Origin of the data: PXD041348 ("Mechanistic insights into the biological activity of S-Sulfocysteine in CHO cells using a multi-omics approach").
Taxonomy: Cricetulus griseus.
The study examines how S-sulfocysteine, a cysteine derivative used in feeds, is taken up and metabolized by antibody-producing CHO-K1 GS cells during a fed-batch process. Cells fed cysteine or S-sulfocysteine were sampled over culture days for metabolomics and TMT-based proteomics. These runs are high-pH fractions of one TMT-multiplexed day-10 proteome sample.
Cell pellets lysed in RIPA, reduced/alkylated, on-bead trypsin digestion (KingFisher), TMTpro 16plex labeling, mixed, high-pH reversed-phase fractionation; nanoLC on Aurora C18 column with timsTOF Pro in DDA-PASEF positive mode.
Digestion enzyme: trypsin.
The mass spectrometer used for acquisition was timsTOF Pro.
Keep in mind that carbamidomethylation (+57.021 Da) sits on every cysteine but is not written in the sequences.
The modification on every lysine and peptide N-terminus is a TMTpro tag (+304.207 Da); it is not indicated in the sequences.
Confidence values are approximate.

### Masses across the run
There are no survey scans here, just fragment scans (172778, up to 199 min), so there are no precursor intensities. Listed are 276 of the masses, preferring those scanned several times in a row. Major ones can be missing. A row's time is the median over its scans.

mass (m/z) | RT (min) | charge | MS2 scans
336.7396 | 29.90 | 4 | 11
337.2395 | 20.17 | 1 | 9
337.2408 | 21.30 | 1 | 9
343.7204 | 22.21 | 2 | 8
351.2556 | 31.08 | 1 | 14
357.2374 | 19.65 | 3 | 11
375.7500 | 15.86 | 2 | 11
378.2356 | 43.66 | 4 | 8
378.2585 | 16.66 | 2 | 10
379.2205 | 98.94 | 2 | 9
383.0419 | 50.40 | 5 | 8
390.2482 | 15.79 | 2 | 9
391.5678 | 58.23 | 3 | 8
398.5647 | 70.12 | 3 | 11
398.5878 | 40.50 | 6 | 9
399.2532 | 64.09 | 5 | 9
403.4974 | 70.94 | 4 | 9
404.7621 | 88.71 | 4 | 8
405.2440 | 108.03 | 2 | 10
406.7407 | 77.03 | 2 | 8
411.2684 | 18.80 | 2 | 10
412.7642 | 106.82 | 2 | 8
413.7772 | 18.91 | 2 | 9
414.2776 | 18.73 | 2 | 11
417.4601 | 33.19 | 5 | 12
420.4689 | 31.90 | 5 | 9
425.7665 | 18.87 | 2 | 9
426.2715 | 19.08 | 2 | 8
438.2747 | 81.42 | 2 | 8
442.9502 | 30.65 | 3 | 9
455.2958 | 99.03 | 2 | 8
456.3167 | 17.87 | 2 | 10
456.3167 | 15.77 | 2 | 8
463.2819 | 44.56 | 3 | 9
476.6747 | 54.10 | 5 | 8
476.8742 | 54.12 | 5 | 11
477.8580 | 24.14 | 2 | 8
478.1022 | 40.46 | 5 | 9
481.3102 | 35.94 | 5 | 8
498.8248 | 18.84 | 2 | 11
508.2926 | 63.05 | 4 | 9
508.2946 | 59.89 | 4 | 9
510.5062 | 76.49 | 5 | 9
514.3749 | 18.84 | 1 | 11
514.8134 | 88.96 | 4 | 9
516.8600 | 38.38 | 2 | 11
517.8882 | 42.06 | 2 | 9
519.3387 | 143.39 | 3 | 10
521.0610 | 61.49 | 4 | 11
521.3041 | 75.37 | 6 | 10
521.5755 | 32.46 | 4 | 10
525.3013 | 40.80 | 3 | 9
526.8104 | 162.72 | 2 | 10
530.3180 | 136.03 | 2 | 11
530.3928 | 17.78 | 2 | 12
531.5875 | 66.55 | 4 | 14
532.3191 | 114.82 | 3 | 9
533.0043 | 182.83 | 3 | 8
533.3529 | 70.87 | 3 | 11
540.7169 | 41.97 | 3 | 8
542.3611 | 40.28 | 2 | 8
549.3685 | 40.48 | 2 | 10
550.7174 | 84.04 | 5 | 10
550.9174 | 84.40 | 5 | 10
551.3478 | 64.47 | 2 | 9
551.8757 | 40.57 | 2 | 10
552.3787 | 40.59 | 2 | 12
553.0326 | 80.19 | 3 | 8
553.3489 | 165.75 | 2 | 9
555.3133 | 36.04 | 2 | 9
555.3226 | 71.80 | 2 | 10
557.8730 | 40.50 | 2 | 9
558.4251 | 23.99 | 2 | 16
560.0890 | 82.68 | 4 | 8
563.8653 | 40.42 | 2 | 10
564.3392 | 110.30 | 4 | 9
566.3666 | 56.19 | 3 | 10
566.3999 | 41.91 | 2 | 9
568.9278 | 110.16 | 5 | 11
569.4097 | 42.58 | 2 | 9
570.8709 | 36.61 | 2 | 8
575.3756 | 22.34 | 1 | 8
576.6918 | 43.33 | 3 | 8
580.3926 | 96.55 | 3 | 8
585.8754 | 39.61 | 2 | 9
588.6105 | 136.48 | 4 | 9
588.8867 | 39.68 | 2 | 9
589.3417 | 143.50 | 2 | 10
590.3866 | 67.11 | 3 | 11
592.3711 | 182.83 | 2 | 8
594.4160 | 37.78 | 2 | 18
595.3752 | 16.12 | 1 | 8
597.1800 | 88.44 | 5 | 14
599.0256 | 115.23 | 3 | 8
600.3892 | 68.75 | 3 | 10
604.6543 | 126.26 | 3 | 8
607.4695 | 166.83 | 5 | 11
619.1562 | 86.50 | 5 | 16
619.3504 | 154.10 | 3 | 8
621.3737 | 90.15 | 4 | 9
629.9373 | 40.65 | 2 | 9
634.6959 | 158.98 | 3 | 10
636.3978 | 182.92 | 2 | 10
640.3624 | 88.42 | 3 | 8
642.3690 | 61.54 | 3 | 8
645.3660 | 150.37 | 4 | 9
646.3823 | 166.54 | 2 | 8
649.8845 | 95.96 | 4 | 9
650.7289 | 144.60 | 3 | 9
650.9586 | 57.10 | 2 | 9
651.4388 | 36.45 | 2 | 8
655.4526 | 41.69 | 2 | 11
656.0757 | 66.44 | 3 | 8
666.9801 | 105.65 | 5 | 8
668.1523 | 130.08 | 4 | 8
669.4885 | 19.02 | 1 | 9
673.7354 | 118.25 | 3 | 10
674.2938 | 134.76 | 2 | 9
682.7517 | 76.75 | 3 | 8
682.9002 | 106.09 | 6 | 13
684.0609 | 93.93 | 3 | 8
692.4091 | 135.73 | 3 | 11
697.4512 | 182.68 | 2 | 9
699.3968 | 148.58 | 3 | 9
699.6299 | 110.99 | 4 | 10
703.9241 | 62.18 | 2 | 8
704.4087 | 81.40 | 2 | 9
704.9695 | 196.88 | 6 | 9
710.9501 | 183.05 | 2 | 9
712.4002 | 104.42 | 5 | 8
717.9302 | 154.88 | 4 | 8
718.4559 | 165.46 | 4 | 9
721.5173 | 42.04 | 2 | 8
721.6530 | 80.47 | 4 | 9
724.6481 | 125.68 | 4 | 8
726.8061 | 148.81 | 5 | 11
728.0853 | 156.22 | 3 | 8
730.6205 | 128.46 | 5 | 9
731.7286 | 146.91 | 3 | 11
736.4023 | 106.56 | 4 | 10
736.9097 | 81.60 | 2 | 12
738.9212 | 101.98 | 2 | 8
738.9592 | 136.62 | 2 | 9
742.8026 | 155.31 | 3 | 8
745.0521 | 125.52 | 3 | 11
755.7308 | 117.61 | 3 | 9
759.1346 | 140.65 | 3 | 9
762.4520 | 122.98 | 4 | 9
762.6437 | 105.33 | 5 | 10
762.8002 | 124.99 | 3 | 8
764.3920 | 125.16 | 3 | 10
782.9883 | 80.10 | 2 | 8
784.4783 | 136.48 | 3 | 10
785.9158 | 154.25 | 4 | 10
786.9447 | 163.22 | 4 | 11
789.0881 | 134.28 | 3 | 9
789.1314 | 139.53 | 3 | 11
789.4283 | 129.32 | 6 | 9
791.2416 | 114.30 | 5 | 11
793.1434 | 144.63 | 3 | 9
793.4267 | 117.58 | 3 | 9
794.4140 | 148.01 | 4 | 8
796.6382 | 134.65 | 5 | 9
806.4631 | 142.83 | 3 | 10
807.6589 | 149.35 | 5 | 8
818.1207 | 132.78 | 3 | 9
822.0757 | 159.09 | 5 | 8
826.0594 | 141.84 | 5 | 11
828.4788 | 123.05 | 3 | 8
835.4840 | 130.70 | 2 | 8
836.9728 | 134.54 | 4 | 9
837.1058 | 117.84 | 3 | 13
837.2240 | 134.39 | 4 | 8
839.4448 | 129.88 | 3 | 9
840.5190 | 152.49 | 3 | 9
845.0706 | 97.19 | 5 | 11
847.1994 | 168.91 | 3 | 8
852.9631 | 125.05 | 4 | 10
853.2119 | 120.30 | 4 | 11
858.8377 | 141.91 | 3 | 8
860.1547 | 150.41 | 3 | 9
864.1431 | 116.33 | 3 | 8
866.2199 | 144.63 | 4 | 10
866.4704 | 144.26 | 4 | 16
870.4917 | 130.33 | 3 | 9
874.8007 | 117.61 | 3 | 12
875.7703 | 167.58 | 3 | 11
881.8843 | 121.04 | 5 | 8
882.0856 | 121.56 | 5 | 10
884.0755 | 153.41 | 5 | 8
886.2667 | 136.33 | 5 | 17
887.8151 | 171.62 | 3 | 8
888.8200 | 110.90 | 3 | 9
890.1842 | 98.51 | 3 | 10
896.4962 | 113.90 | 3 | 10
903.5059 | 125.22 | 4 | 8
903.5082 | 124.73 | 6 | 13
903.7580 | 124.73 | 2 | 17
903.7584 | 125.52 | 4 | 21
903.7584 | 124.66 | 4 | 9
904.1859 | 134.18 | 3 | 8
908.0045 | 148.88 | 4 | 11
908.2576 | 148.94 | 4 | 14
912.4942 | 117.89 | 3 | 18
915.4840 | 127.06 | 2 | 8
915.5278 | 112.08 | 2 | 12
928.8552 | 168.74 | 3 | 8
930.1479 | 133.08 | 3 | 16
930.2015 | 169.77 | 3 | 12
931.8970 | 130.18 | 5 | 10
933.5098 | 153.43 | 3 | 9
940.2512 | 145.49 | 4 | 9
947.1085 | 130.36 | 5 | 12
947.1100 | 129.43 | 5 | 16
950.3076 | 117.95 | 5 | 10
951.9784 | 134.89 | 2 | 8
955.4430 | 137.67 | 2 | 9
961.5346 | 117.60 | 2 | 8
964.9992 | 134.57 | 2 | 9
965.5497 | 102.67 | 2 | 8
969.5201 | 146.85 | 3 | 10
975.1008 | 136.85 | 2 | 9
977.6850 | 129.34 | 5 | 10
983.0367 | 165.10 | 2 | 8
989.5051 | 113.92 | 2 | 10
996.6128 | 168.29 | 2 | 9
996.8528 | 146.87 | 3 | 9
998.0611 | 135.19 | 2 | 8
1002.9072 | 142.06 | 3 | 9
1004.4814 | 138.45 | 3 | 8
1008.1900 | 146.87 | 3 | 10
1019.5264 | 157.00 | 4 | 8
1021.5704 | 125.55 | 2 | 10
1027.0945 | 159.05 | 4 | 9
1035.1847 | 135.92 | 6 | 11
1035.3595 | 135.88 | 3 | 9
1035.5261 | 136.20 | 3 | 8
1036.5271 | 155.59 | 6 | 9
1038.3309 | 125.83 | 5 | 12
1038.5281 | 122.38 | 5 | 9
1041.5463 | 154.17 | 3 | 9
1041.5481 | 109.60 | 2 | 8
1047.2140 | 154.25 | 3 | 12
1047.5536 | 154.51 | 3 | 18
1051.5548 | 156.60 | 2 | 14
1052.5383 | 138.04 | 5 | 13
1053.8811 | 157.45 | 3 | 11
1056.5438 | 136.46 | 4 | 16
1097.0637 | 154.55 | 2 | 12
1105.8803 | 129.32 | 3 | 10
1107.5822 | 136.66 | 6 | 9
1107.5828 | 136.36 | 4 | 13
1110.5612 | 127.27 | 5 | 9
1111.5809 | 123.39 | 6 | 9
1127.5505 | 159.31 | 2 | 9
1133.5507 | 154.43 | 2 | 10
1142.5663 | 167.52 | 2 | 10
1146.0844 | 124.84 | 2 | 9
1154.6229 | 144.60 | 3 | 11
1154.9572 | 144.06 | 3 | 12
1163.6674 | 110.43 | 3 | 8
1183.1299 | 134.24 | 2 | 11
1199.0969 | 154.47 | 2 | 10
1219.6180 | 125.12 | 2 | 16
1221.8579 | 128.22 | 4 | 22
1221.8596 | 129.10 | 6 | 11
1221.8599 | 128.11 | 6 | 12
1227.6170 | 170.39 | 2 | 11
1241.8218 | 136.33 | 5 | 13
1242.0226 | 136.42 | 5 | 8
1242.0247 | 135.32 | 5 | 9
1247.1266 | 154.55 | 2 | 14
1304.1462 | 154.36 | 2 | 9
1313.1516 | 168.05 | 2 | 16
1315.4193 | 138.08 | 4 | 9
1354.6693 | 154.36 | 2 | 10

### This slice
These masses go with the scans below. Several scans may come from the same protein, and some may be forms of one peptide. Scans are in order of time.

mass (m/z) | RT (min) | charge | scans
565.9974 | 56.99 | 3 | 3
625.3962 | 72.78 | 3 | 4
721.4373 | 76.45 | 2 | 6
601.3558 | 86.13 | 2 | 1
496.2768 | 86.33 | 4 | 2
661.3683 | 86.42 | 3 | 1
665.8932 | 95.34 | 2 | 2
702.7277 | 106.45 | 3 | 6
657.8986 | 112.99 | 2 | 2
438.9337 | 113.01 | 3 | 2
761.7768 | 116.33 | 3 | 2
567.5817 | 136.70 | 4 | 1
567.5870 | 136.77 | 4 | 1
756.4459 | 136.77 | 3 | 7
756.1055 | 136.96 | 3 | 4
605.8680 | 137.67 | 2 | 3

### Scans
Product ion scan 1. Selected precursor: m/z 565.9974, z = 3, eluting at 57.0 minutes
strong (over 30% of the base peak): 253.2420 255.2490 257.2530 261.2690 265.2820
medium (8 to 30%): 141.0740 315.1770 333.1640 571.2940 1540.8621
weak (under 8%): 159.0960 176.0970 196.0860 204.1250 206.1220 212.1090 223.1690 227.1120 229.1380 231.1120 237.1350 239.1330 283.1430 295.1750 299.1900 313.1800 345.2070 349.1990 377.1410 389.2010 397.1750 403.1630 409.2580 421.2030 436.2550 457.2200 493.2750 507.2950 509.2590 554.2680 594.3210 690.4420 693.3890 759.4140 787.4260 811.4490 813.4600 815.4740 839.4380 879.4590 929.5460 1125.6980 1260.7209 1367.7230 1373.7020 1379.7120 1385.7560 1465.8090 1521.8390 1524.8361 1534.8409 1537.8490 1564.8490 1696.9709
Peak annotations: 571.29 -> y5 | 1260.72 -> y9 | 436.26 -> b1 +M | 493.28 -> b2 +G | 594.32 -> b3 +T | 693.39 -> b4 +V | 1125.70 -> b5 +K | 457.22 -> y4-NH3 | 554.27 -> y5-NH3
Candidates, best first:
1. MGTVKPNANR (0.65)
2. another sequence or form (0.35)

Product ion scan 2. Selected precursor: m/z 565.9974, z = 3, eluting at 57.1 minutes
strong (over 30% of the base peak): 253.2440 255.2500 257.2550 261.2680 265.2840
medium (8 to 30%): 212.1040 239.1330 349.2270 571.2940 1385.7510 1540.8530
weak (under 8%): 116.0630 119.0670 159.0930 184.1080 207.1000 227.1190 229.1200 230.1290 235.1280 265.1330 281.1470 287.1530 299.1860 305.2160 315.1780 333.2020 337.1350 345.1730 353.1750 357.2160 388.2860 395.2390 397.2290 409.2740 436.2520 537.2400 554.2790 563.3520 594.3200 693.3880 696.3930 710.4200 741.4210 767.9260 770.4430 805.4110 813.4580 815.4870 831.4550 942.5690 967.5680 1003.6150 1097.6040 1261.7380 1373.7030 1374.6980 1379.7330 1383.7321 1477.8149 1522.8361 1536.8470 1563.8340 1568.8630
Peak annotations: 571.29 -> y5 | 436.25 -> b1 +M | 594.32 -> b3 +GT | 693.39 -> b4 +V | 563.35 -> b5++ +K | 305.22 -> intact tag
Candidates, best first:
1. MGTVKPNANR (0.40)
2. another sequence or form (0.60)

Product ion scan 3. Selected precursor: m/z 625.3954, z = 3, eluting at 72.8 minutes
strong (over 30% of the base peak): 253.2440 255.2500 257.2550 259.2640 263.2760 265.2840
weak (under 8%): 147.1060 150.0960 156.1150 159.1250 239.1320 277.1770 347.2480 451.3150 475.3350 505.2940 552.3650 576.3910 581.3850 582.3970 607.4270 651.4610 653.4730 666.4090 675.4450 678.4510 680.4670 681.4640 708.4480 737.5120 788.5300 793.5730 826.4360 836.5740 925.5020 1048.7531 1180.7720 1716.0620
Peak annotations: 451.32 -> y1 +K | 552.37 -> y2 +T | 666.41 -> y3 +N | 826.44 -> y4 +C | 925.50 -> y5 +V | 737.51 -> b1 +K | 836.57 -> b2 +V | 475.34 -> b3++ +I
Candidates, best first:
1. KVIVCNTK (0.90)

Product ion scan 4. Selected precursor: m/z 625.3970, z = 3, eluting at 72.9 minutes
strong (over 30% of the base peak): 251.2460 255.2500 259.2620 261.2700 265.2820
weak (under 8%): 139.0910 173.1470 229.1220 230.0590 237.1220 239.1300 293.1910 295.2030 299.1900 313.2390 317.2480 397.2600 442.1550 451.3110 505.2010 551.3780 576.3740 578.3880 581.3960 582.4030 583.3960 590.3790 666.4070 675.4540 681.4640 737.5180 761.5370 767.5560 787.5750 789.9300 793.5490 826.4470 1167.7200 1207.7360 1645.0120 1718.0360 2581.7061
The same precursor as scan 3 and at about the same time. Recurring here: that scan's b1, y1, y3 and y4.
Peak annotations: 451.31 -> y1 +K | 666.41 -> y3 +NT | 826.45 -> y4 +C | 737.52 -> b1 +K
Candidates, best first:
1. KVIVCNTK (0.90)

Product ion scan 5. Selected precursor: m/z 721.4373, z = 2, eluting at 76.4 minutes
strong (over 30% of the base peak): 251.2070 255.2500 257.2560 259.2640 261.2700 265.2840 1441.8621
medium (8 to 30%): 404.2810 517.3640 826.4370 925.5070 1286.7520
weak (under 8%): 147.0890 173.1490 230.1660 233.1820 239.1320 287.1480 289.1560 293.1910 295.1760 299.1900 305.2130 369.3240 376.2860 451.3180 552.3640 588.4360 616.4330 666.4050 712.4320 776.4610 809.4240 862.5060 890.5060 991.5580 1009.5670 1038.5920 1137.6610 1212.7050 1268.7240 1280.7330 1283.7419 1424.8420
Against scan 3, the neutral mass is about 432.30 Da lighter. Recurring here: scan 3's y1, y2, y3, y4 and y5.
Peak annotations: 451.32 -> y1 +K | 552.36 -> y2 +T | 666.41 -> y3 +N | 826.44 -> y4 +C | 925.51 -> y5 +V | 1038.59 -> y6 +I | 404.28 -> b1 +V | 517.36 -> b2 +I | 616.43 -> b3 +V | 776.46 -> b4 +C | 890.51 -> b5 +N | 991.56 -> b6 +T | 376.29 -> a1 | 588.44 -> a3 | 862.51 -> a5 | 712.43 -> p-H2O++ | 1441.86 -> p | 305.21 -> intact tag
Candidates, best first:
1. VIVCNTK (0.90)

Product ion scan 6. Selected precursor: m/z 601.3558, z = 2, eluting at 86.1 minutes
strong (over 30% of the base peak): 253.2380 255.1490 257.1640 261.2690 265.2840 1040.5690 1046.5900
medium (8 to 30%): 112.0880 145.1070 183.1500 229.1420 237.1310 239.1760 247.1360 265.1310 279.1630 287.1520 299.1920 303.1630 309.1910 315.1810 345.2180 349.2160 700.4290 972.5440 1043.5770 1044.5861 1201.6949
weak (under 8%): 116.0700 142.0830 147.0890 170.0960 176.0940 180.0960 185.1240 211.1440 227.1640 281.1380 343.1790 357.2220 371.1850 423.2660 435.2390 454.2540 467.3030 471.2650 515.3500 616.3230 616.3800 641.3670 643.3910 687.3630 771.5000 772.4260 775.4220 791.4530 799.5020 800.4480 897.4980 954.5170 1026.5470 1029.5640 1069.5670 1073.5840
Peak annotations: 616.32 -> y6 | 687.36 -> y7 +A | 800.45 -> y8 +L | 515.35 -> b2 +PL | 700.43 -> b5 +AGG | 799.50 -> b6 +V | 255.15 -> y2-NH3 | 771.50 -> a6 | 112.09 -> Imm-R-NH3
Candidates, best first:
1. PLAGGVMPR (0.99)

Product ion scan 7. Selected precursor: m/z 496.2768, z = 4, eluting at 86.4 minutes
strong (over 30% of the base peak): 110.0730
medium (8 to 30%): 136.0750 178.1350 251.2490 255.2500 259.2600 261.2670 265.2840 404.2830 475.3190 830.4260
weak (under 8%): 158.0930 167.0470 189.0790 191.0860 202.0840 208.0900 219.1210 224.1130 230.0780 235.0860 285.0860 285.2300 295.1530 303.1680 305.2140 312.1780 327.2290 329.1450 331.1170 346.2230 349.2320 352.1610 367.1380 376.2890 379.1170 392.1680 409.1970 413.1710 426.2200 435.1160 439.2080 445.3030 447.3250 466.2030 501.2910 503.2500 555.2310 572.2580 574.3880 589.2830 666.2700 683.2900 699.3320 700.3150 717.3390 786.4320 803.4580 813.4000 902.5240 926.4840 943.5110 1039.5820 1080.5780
Peak annotations: 312.18 -> y2 +HR | 426.22 -> y3 +N | 589.28 -> y4 +Y | 717.34 -> y5 +Q | 830.43 -> y6 +L | 943.51 -> y7 +L | 1080.58 -> y8 +H | 404.28 -> b1 +V | 475.32 -> b2 +A | 574.39 -> b3 +V | 803.46 -> b5 +ND | 902.52 -> b6 +V | 1039.58 -> b7 +H | 158.09 -> y1-NH3 | 295.15 -> y2-NH3 | 409.20 -> y3-NH3 | 572.26 -> y4-NH3 | 700.32 -> y5-NH3 | 813.40 -> y6-NH3 | 926.48 -> y7-NH3 | 786.43 -> b5-NH3 | 376.29 -> a1 | 447.33 -> a2 | 202.08 -> internal-ND-CO | 230.08 -> internal-ND | 329.15 -> internal-VND | 352.16 -> internal-DVH | 466.20 -> internal-NDVH | 110.07 -> Imm-H | 136.08 -> Imm-Y | 305.21 -> intact tag
Candidates, best first:
1. VAVNDVHLLQYNHR (0.99)

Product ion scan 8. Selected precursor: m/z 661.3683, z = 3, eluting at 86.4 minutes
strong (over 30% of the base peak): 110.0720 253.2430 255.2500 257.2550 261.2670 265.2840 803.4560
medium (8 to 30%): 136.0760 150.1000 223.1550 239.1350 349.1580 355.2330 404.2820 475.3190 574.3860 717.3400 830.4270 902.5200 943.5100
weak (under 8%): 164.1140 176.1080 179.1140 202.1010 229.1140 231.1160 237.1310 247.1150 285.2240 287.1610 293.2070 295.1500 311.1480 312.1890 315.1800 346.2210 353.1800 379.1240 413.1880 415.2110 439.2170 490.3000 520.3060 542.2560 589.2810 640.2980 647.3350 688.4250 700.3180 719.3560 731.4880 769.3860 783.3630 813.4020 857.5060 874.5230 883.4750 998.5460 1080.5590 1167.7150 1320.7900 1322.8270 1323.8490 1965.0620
Same neutral mass as scan 7, at another charge and at about the same time. Shared peaks include that scan's b3, b5, b6, y4, y5, y6, y7 and y8.
Peak annotations: 589.28 -> y4 | 295.15 -> y4++ | 717.34 -> y5 +Q | 830.43 -> y6 +L | 943.51 -> y7 +L | 1080.56 -> y8 +H | 404.28 -> b1 +V | 475.32 -> b2 +A | 574.39 -> b3 +V | 688.43 -> b4 +N | 803.46 -> b5 +D | 902.52 -> b6 +V | 700.32 -> y5-NH3 | 813.40 -> y6-NH3 | 355.23 -> internal-LLQ | 110.07 -> Imm-H | 136.08 -> Imm-Y
Candidates, best first:
1. VAVNDVHLLQYNHR (0.99)

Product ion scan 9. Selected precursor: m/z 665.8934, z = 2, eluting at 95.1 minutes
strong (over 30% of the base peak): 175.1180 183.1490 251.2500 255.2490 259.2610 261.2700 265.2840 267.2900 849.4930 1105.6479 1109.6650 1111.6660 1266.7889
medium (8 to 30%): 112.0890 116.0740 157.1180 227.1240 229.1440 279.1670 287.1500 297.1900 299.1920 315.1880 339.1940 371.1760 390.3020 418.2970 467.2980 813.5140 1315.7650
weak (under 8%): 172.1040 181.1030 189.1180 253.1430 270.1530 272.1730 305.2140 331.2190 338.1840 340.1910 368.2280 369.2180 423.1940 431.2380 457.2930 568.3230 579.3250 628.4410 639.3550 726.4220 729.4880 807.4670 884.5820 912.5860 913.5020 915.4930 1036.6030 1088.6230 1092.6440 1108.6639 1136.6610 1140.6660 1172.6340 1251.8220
Peak annotations: 175.12 -> y1 +R | 272.17 -> y2 +P | 913.50 -> y9 | 418.30 -> b1 +L | 628.44 -> b3 +PL | 813.51 -> b6 +AGG | 912.59 -> b7 +V | 568.32 -> y6-CH4SO | 639.36 -> y7-CH4SO | 849.49 -> y9-CH4SO | 390.30 -> a1 | 305.21 -> intact tag
Candidates, best first:
1. LPLAGGVM[Oxidation]PR (0.90)

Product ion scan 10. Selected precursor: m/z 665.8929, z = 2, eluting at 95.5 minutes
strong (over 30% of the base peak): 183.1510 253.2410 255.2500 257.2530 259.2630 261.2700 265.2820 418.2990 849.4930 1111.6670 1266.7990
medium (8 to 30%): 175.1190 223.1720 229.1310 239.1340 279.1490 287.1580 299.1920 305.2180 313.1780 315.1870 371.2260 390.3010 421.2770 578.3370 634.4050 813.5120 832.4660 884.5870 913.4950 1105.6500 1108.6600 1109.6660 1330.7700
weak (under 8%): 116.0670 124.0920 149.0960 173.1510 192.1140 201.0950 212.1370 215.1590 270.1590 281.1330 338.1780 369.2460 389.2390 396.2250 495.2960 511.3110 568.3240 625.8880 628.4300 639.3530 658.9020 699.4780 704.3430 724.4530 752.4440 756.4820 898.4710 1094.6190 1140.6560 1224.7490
Same precursor as scan 9 and at about the same time. Shared peaks include scan 9's b1, b3, b6, y1 and y9.
Peak annotations: 175.12 -> y1 +R | 913.50 -> y9 | 418.30 -> b1 +L | 628.43 -> b3 +PL | 699.48 -> b4 +A | 756.48 -> b5 +G | 813.51 -> b6 +G | 568.32 -> y6-CH4SO | 639.35 -> y7-CH4SO | 752.44 -> y8-CH4SO | 849.49 -> y9-CH4SO | 390.30 -> a1
Candidates, best first:
1. LPLAGGVM[Oxidation]PR (0.90)

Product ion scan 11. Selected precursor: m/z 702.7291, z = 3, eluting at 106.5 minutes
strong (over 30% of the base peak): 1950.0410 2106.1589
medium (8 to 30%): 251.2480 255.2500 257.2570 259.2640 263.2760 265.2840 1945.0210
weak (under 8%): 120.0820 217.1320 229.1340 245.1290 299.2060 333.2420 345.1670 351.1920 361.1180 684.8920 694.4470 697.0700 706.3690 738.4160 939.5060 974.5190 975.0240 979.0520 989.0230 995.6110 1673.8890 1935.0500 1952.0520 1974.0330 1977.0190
Peak annotations: 995.61 -> y6 | 684.89 -> y9++ +PFE | 1673.89 -> y12 +SAF | 738.42 -> b4 | 706.37 -> b10++ | 120.08 -> Imm-F
Candidates, best first:
1. QSAFPFESGRPFK (0.90)

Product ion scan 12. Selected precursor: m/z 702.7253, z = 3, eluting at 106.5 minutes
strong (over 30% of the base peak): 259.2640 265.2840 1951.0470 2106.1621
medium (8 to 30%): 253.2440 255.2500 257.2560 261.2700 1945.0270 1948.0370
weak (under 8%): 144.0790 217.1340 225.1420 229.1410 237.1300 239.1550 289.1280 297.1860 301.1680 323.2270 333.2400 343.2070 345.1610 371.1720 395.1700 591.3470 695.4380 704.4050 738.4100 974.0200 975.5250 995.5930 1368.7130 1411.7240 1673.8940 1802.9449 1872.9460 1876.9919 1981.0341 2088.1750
The same precursor as scan 11 and at about the same time. Recurring here: scan 11's b4, y6 and y12.
Peak annotations: 695.44 -> y3 +PFK | 995.59 -> y6 +SGR | 1673.89 -> y12 | 591.35 -> b3 +QSA | 738.41 -> b4 +F | 1411.72 -> b10 | 2106.16 -> p
Candidates, best first:
1. QSAFPFESGRPFK (0.90)

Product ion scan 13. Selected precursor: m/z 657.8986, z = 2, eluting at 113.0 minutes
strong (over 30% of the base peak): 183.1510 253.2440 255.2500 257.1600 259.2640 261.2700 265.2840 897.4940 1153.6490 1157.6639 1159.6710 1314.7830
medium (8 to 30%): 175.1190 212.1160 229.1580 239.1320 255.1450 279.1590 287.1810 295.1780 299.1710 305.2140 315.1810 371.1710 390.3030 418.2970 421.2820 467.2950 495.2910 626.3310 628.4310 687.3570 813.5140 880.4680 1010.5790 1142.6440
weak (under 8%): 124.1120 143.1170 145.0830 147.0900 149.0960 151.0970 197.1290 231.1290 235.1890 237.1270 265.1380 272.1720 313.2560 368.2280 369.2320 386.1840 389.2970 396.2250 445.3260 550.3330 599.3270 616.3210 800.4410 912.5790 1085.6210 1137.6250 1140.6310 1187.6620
Relative to scan 10, the neutral mass is about 15.99 Da lighter. Shared peaks include that scan's b1, b3, b6 and y1. Shifted by that mass: scan 10's y9 to 897.49.
Peak annotations: 175.12 -> y1 +R | 272.17 -> y2 +P | 616.32 -> y6 | 687.36 -> y7 +A | 800.44 -> y8 +L | 897.49 -> y9 +P | 418.30 -> b1 +L | 628.43 -> b3 +PL | 813.51 -> b6 +AGG | 912.58 -> b7 +V | 255.15 -> y2-NH3 | 386.18 -> y3-NH3 | 880.47 -> y9-NH3 | 390.30 -> a1 | 1314.78 -> p | 305.21 -> intact tag
Candidates, best first:
1. LPLAGGVMPR (0.99)

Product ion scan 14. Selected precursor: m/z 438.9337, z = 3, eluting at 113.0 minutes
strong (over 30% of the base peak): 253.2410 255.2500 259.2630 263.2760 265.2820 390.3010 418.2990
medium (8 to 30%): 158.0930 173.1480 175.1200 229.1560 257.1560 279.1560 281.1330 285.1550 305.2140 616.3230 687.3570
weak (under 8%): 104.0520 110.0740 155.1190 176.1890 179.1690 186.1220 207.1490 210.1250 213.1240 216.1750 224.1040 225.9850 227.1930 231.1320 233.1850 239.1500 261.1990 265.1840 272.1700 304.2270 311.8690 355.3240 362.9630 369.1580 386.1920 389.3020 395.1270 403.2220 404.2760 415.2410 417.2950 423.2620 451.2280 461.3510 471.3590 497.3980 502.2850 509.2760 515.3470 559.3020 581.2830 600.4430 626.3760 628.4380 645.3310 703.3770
Same neutral mass as scan 13, in a different charge state and at about the same time. The peaks in common include scan 13's b1, b3, y1, y2, y6 and y7.
Peak annotations: 175.12 -> y1 +R | 272.17 -> y2 +P | 502.29 -> y4 +VM | 559.30 -> y5 +G | 616.32 -> y6 +G | 687.36 -> y7 +A | 418.30 -> b1 +L | 515.35 -> b2 +P | 628.44 -> b3 +L | 158.09 -> y1-NH3 | 386.19 -> y3-NH3 | 390.30 -> a1 | 600.44 -> a3 | 285.16 -> internal-AGGV | 104.05 -> Imm-M | 305.21 -> intact tag
Candidates, best first:
1. LPLAGGVMPR (0.99)

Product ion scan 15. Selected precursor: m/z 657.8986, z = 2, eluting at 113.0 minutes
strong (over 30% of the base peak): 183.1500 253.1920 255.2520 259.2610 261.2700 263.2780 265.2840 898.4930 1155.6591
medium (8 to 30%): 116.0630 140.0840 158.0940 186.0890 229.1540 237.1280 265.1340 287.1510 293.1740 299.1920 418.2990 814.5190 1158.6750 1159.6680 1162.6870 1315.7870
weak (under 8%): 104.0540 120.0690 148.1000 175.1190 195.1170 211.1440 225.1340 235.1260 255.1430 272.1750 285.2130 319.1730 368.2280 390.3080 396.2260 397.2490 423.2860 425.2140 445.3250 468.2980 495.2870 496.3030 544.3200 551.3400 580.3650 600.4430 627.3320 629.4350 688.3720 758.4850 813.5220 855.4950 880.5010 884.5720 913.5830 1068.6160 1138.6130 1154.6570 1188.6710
Same precursor as scan 13 and at about the same time. Shared peaks include that scan's b1, b6, y1 and y2.
Peak annotations: 175.12 -> y1 +R | 272.18 -> y2 +P | 418.30 -> b1 +L | 813.52 -> b6 | 158.09 -> y1-NH3 | 255.14 -> y2-NH3 | 390.31 -> a1 | 600.44 -> a3 | 104.05 -> Imm-M
Candidates, best first:
1. LPLAGGVMPR (0.90)

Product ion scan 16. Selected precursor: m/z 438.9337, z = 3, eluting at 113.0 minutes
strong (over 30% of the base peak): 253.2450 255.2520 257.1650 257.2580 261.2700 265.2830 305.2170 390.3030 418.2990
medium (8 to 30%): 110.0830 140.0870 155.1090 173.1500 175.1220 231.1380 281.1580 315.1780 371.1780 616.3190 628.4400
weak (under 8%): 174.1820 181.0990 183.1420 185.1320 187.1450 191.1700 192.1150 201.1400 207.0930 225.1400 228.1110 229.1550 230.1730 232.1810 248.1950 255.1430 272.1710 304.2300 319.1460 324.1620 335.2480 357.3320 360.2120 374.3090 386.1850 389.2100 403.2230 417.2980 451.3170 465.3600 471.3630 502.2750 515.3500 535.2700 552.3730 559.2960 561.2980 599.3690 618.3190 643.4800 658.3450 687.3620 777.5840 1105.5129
Same precursor as scan 14 and at about the same time. Shared peaks include scan 14's b2, b3, y1, y2, y4, y5, y6 and y7.
Peak annotations: 175.12 -> y1 +R | 272.17 -> y2 +P | 502.28 -> y4 +VM | 559.30 -> y5 +G | 616.32 -> y6 +G | 687.36 -> y7 +A | 418.30 -> b1 +L | 515.35 -> b2 +P | 628.44 -> b3 +L | 255.14 -> y2-NH3 | 386.19 -> y3-NH3 | 390.30 -> a1
Candidates, best first:
1. LPLAGGVMPR (0.99)

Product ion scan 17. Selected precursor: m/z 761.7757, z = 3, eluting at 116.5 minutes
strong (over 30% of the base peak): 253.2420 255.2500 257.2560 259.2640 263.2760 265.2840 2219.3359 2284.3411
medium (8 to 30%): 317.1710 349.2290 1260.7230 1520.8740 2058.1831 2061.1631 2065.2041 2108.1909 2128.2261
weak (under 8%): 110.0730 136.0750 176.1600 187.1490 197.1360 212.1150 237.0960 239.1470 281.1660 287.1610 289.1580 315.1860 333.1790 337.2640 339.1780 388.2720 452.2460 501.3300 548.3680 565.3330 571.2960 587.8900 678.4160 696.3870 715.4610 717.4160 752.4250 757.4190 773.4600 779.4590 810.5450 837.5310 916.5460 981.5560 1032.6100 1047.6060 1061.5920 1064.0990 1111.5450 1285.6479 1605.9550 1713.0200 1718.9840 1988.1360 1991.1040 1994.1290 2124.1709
Peak annotations: 289.16 -> y2 +NR | 571.30 -> y5 +PNA | 1260.72 -> y9 | 696.39 -> y10++ +M | 1718.98 -> y13 +ITI | 916.55 -> y14++ +L | 452.25 -> b1 +M[Oxidation] | 565.33 -> b2 +L | 678.42 -> b3 +I | 779.46 -> b4 +T | 1713.02 -> b10 | 501.33 -> b2-CH4SO | 715.46 -> b4-CH4SO
Candidates, best first:
1. M[Oxidation]LITIMGTVKPNANR (0.90)

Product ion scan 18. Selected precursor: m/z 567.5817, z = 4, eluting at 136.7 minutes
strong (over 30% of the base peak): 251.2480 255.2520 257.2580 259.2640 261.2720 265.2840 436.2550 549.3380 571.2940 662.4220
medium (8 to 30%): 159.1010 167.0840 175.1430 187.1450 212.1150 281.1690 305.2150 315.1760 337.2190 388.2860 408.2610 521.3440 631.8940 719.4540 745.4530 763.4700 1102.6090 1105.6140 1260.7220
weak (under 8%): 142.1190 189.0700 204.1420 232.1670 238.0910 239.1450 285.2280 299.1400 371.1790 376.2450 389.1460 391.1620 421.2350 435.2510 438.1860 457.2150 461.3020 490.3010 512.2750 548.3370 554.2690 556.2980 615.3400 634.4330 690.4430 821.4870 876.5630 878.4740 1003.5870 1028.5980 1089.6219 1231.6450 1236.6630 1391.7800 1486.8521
Against scan 17, this peptide measures about 16.01 Da lighter. Recurring here: that scan's y5 and y9. Moved by the same mass: scan 17's b2 to 549.34, b3 to 662.42.
Peak annotations: 571.29 -> y5 | 1003.59 -> y6 +K | 1260.72 -> y9 +GTV | 1391.78 -> y10 +M | 436.26 -> b1 +M | 549.34 -> b2 +L | 662.42 -> b3 +I | 763.47 -> b4 +T | 457.22 -> y4-NH3 | 554.27 -> y5-NH3 | 1486.85 -> y11-H2O | 745.45 -> b4-H2O | 408.26 -> a1 | 521.34 -> a2 | 634.43 -> a3 | 690.44 -> internal-GTVK | 305.22 -> intact tag
Candidates, best first:
1. MLITIMGTVKPNANR (0.99)

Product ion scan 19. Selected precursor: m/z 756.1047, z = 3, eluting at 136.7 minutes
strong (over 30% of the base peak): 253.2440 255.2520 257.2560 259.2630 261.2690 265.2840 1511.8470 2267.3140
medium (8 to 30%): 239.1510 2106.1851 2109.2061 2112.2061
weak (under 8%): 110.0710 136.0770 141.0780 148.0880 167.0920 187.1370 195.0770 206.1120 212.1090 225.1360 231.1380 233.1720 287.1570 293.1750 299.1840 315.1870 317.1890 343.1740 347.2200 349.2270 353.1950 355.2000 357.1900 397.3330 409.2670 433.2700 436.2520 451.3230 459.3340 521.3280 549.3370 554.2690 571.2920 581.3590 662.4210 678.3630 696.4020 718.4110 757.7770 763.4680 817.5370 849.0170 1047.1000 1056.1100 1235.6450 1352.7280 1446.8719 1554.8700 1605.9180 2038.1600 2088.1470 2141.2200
Peak annotations: none made
Candidates, best first: no confident match

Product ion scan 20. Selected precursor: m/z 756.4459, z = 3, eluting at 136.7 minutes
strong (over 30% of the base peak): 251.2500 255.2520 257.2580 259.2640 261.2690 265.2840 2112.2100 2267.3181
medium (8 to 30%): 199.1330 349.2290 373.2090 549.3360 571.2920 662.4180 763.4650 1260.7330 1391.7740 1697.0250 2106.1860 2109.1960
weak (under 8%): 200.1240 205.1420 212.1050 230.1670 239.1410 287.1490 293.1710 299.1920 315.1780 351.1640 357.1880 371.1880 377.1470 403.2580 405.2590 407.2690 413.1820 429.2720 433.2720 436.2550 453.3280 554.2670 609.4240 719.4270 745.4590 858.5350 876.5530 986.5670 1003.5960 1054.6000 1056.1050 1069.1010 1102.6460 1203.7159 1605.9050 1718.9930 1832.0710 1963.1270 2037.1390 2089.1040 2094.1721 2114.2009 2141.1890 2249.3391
Same neutral mass as scan 18, at another charge and at about the same time. The peaks in common include scan 18's b1, b2, b3, b4, y5, y6, y9 and y10.
Peak annotations: 571.29 -> y5 | 1003.60 -> y6 +K | 1102.65 -> y7 +V | 1203.72 -> y8 +T | 1260.73 -> y9 +G | 1391.77 -> y10 +M | 1605.91 -> y12 +TI | 1718.99 -> y13 +I | 1832.07 -> y14 +L | 436.26 -> b1 +M | 549.34 -> b2 +L | 662.42 -> b3 +I | 763.47 -> b4 +T | 876.55 -> b5 +I | 1697.03 -> b10 | 554.27 -> y5-NH3 | 986.57 -> y6-NH3 | 745.46 -> b4-H2O | 858.54 -> b5-H2O | 2267.32 -> p
Candidates, best first:
1. MLITIMGTVKPNANR (0.99)

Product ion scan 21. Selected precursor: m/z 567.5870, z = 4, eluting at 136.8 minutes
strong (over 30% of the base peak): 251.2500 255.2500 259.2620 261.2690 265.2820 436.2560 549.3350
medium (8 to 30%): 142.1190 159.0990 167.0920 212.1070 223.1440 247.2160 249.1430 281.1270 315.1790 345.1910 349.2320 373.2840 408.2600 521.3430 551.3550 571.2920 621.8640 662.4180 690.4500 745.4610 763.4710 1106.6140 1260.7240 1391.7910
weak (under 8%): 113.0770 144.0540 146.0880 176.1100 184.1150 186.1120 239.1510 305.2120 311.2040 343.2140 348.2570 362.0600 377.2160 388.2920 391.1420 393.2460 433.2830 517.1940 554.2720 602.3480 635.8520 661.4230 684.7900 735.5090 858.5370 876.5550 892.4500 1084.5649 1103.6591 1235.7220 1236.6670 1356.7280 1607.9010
The same neutral mass as scan 20, in a different charge state and at about the same time. Shared peaks include that scan's b1, b2, b3, b4, b5, y5, y9 and y10.
Peak annotations: 571.29 -> y5 | 1260.72 -> y9 | 1391.79 -> y10 +M | 436.26 -> b1 +M | 549.34 -> b2 +L | 662.42 -> b3 +I | 763.47 -> b4 +T | 876.56 -> b5 +I | 554.27 -> y5-NH3 | 621.86 -> y9-H2O++ | 745.46 -> b4-H2O | 858.54 -> b5-H2O | 408.26 -> a1 | 521.34 -> a2 | 690.45 -> internal-GTVK | 305.21 -> intact tag
Candidates, best first:
1. MLITIMGTVKPNANR (0.99)

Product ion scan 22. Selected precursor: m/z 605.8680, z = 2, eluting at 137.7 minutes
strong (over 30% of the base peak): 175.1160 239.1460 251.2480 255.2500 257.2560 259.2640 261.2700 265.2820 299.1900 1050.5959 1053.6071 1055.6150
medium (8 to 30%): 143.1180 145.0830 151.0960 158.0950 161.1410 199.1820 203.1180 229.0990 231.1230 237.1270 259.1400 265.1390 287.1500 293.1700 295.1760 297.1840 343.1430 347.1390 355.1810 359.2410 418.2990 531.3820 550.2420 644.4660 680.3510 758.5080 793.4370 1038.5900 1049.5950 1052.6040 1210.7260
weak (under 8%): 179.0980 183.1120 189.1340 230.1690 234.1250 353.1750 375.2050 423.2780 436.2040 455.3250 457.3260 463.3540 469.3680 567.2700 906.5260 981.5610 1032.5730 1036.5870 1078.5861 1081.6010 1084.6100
Peak annotations: 175.12 -> y1 +R | 567.27 -> y4 +NFM | 680.35 -> y5 +L | 793.44 -> y6 +I | 418.30 -> b1 +I | 531.38 -> b2 +I | 644.47 -> b3 +L | 758.51 -> b4 +N | 436.20 -> y3-NH3 | 550.24 -> y4-NH3 | 1210.73 -> p
Candidates, best first:
1. IILNFMR (0.90)

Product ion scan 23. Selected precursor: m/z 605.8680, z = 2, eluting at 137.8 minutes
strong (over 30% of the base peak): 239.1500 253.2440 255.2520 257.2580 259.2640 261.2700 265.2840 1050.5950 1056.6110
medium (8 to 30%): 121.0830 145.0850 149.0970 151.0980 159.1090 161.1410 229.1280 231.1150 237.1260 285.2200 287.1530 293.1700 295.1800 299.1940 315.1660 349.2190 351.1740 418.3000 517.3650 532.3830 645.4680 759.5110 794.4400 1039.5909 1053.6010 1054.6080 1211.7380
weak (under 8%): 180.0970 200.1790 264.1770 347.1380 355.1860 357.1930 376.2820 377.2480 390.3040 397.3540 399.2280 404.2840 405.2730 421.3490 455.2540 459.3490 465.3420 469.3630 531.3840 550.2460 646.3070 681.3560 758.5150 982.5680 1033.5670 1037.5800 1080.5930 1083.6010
The same precursor as scan 22 and at about the same time. Recurring here: that scan's b1, b2 and b4.
Peak annotations: 418.30 -> b1 +I | 531.38 -> b2 +I | 758.52 -> b4 +LN | 550.25 -> y4-NH3 | 390.30 -> a1
Candidates, best first:
1. IILNFMR (0.75)
2. another sequence or form (0.25)

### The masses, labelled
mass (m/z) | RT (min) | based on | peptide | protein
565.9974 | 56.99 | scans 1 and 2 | MGTVKPNANR (uncertain) | Lgals3, if the peptide is right
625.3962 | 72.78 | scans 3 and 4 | KVIVCNTK | Lgals3
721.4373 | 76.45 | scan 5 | VIVCNTK | Lgals3
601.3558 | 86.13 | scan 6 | PLAGGVMPR | Lgals3
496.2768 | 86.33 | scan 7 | VAVNDVHLLQYNHR | Lgals3
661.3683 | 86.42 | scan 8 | VAVNDVHLLQYNHR | Lgals3
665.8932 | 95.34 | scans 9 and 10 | LPLAGGVM[Oxidation]PR | Lgals3
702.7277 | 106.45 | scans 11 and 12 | QSAFPFESGRPFK | Lgals3
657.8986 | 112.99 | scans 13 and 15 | LPLAGGVMPR | Lgals3
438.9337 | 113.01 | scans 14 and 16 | LPLAGGVMPR | Lgals3
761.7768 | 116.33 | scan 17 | M[Oxidation]LITIMGTVKPNANR | Lgals3
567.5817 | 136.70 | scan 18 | MLITIMGTVKPNANR | Lgals3
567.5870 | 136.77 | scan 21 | MLITIMGTVKPNANR | Lgals3
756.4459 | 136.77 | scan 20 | MLITIMGTVKPNANR | Lgals3
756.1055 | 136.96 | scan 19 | unlabelled | -
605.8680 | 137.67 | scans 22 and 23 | IILNFMR | Lgals3

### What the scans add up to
- Scans 3, 4, 5, 6, 7, 8, 9, 10, 11, 12, 13, 14, 15, 16, 17, 18, 20, 21 and 22: 8 peptides of Galectin (Lgals3, A0A8C2MX39). These scans cover residues 131-162, 180-187, 198-210 and 222-235 of its 261 residues. Scans 1, 2 and 23 may belong here too.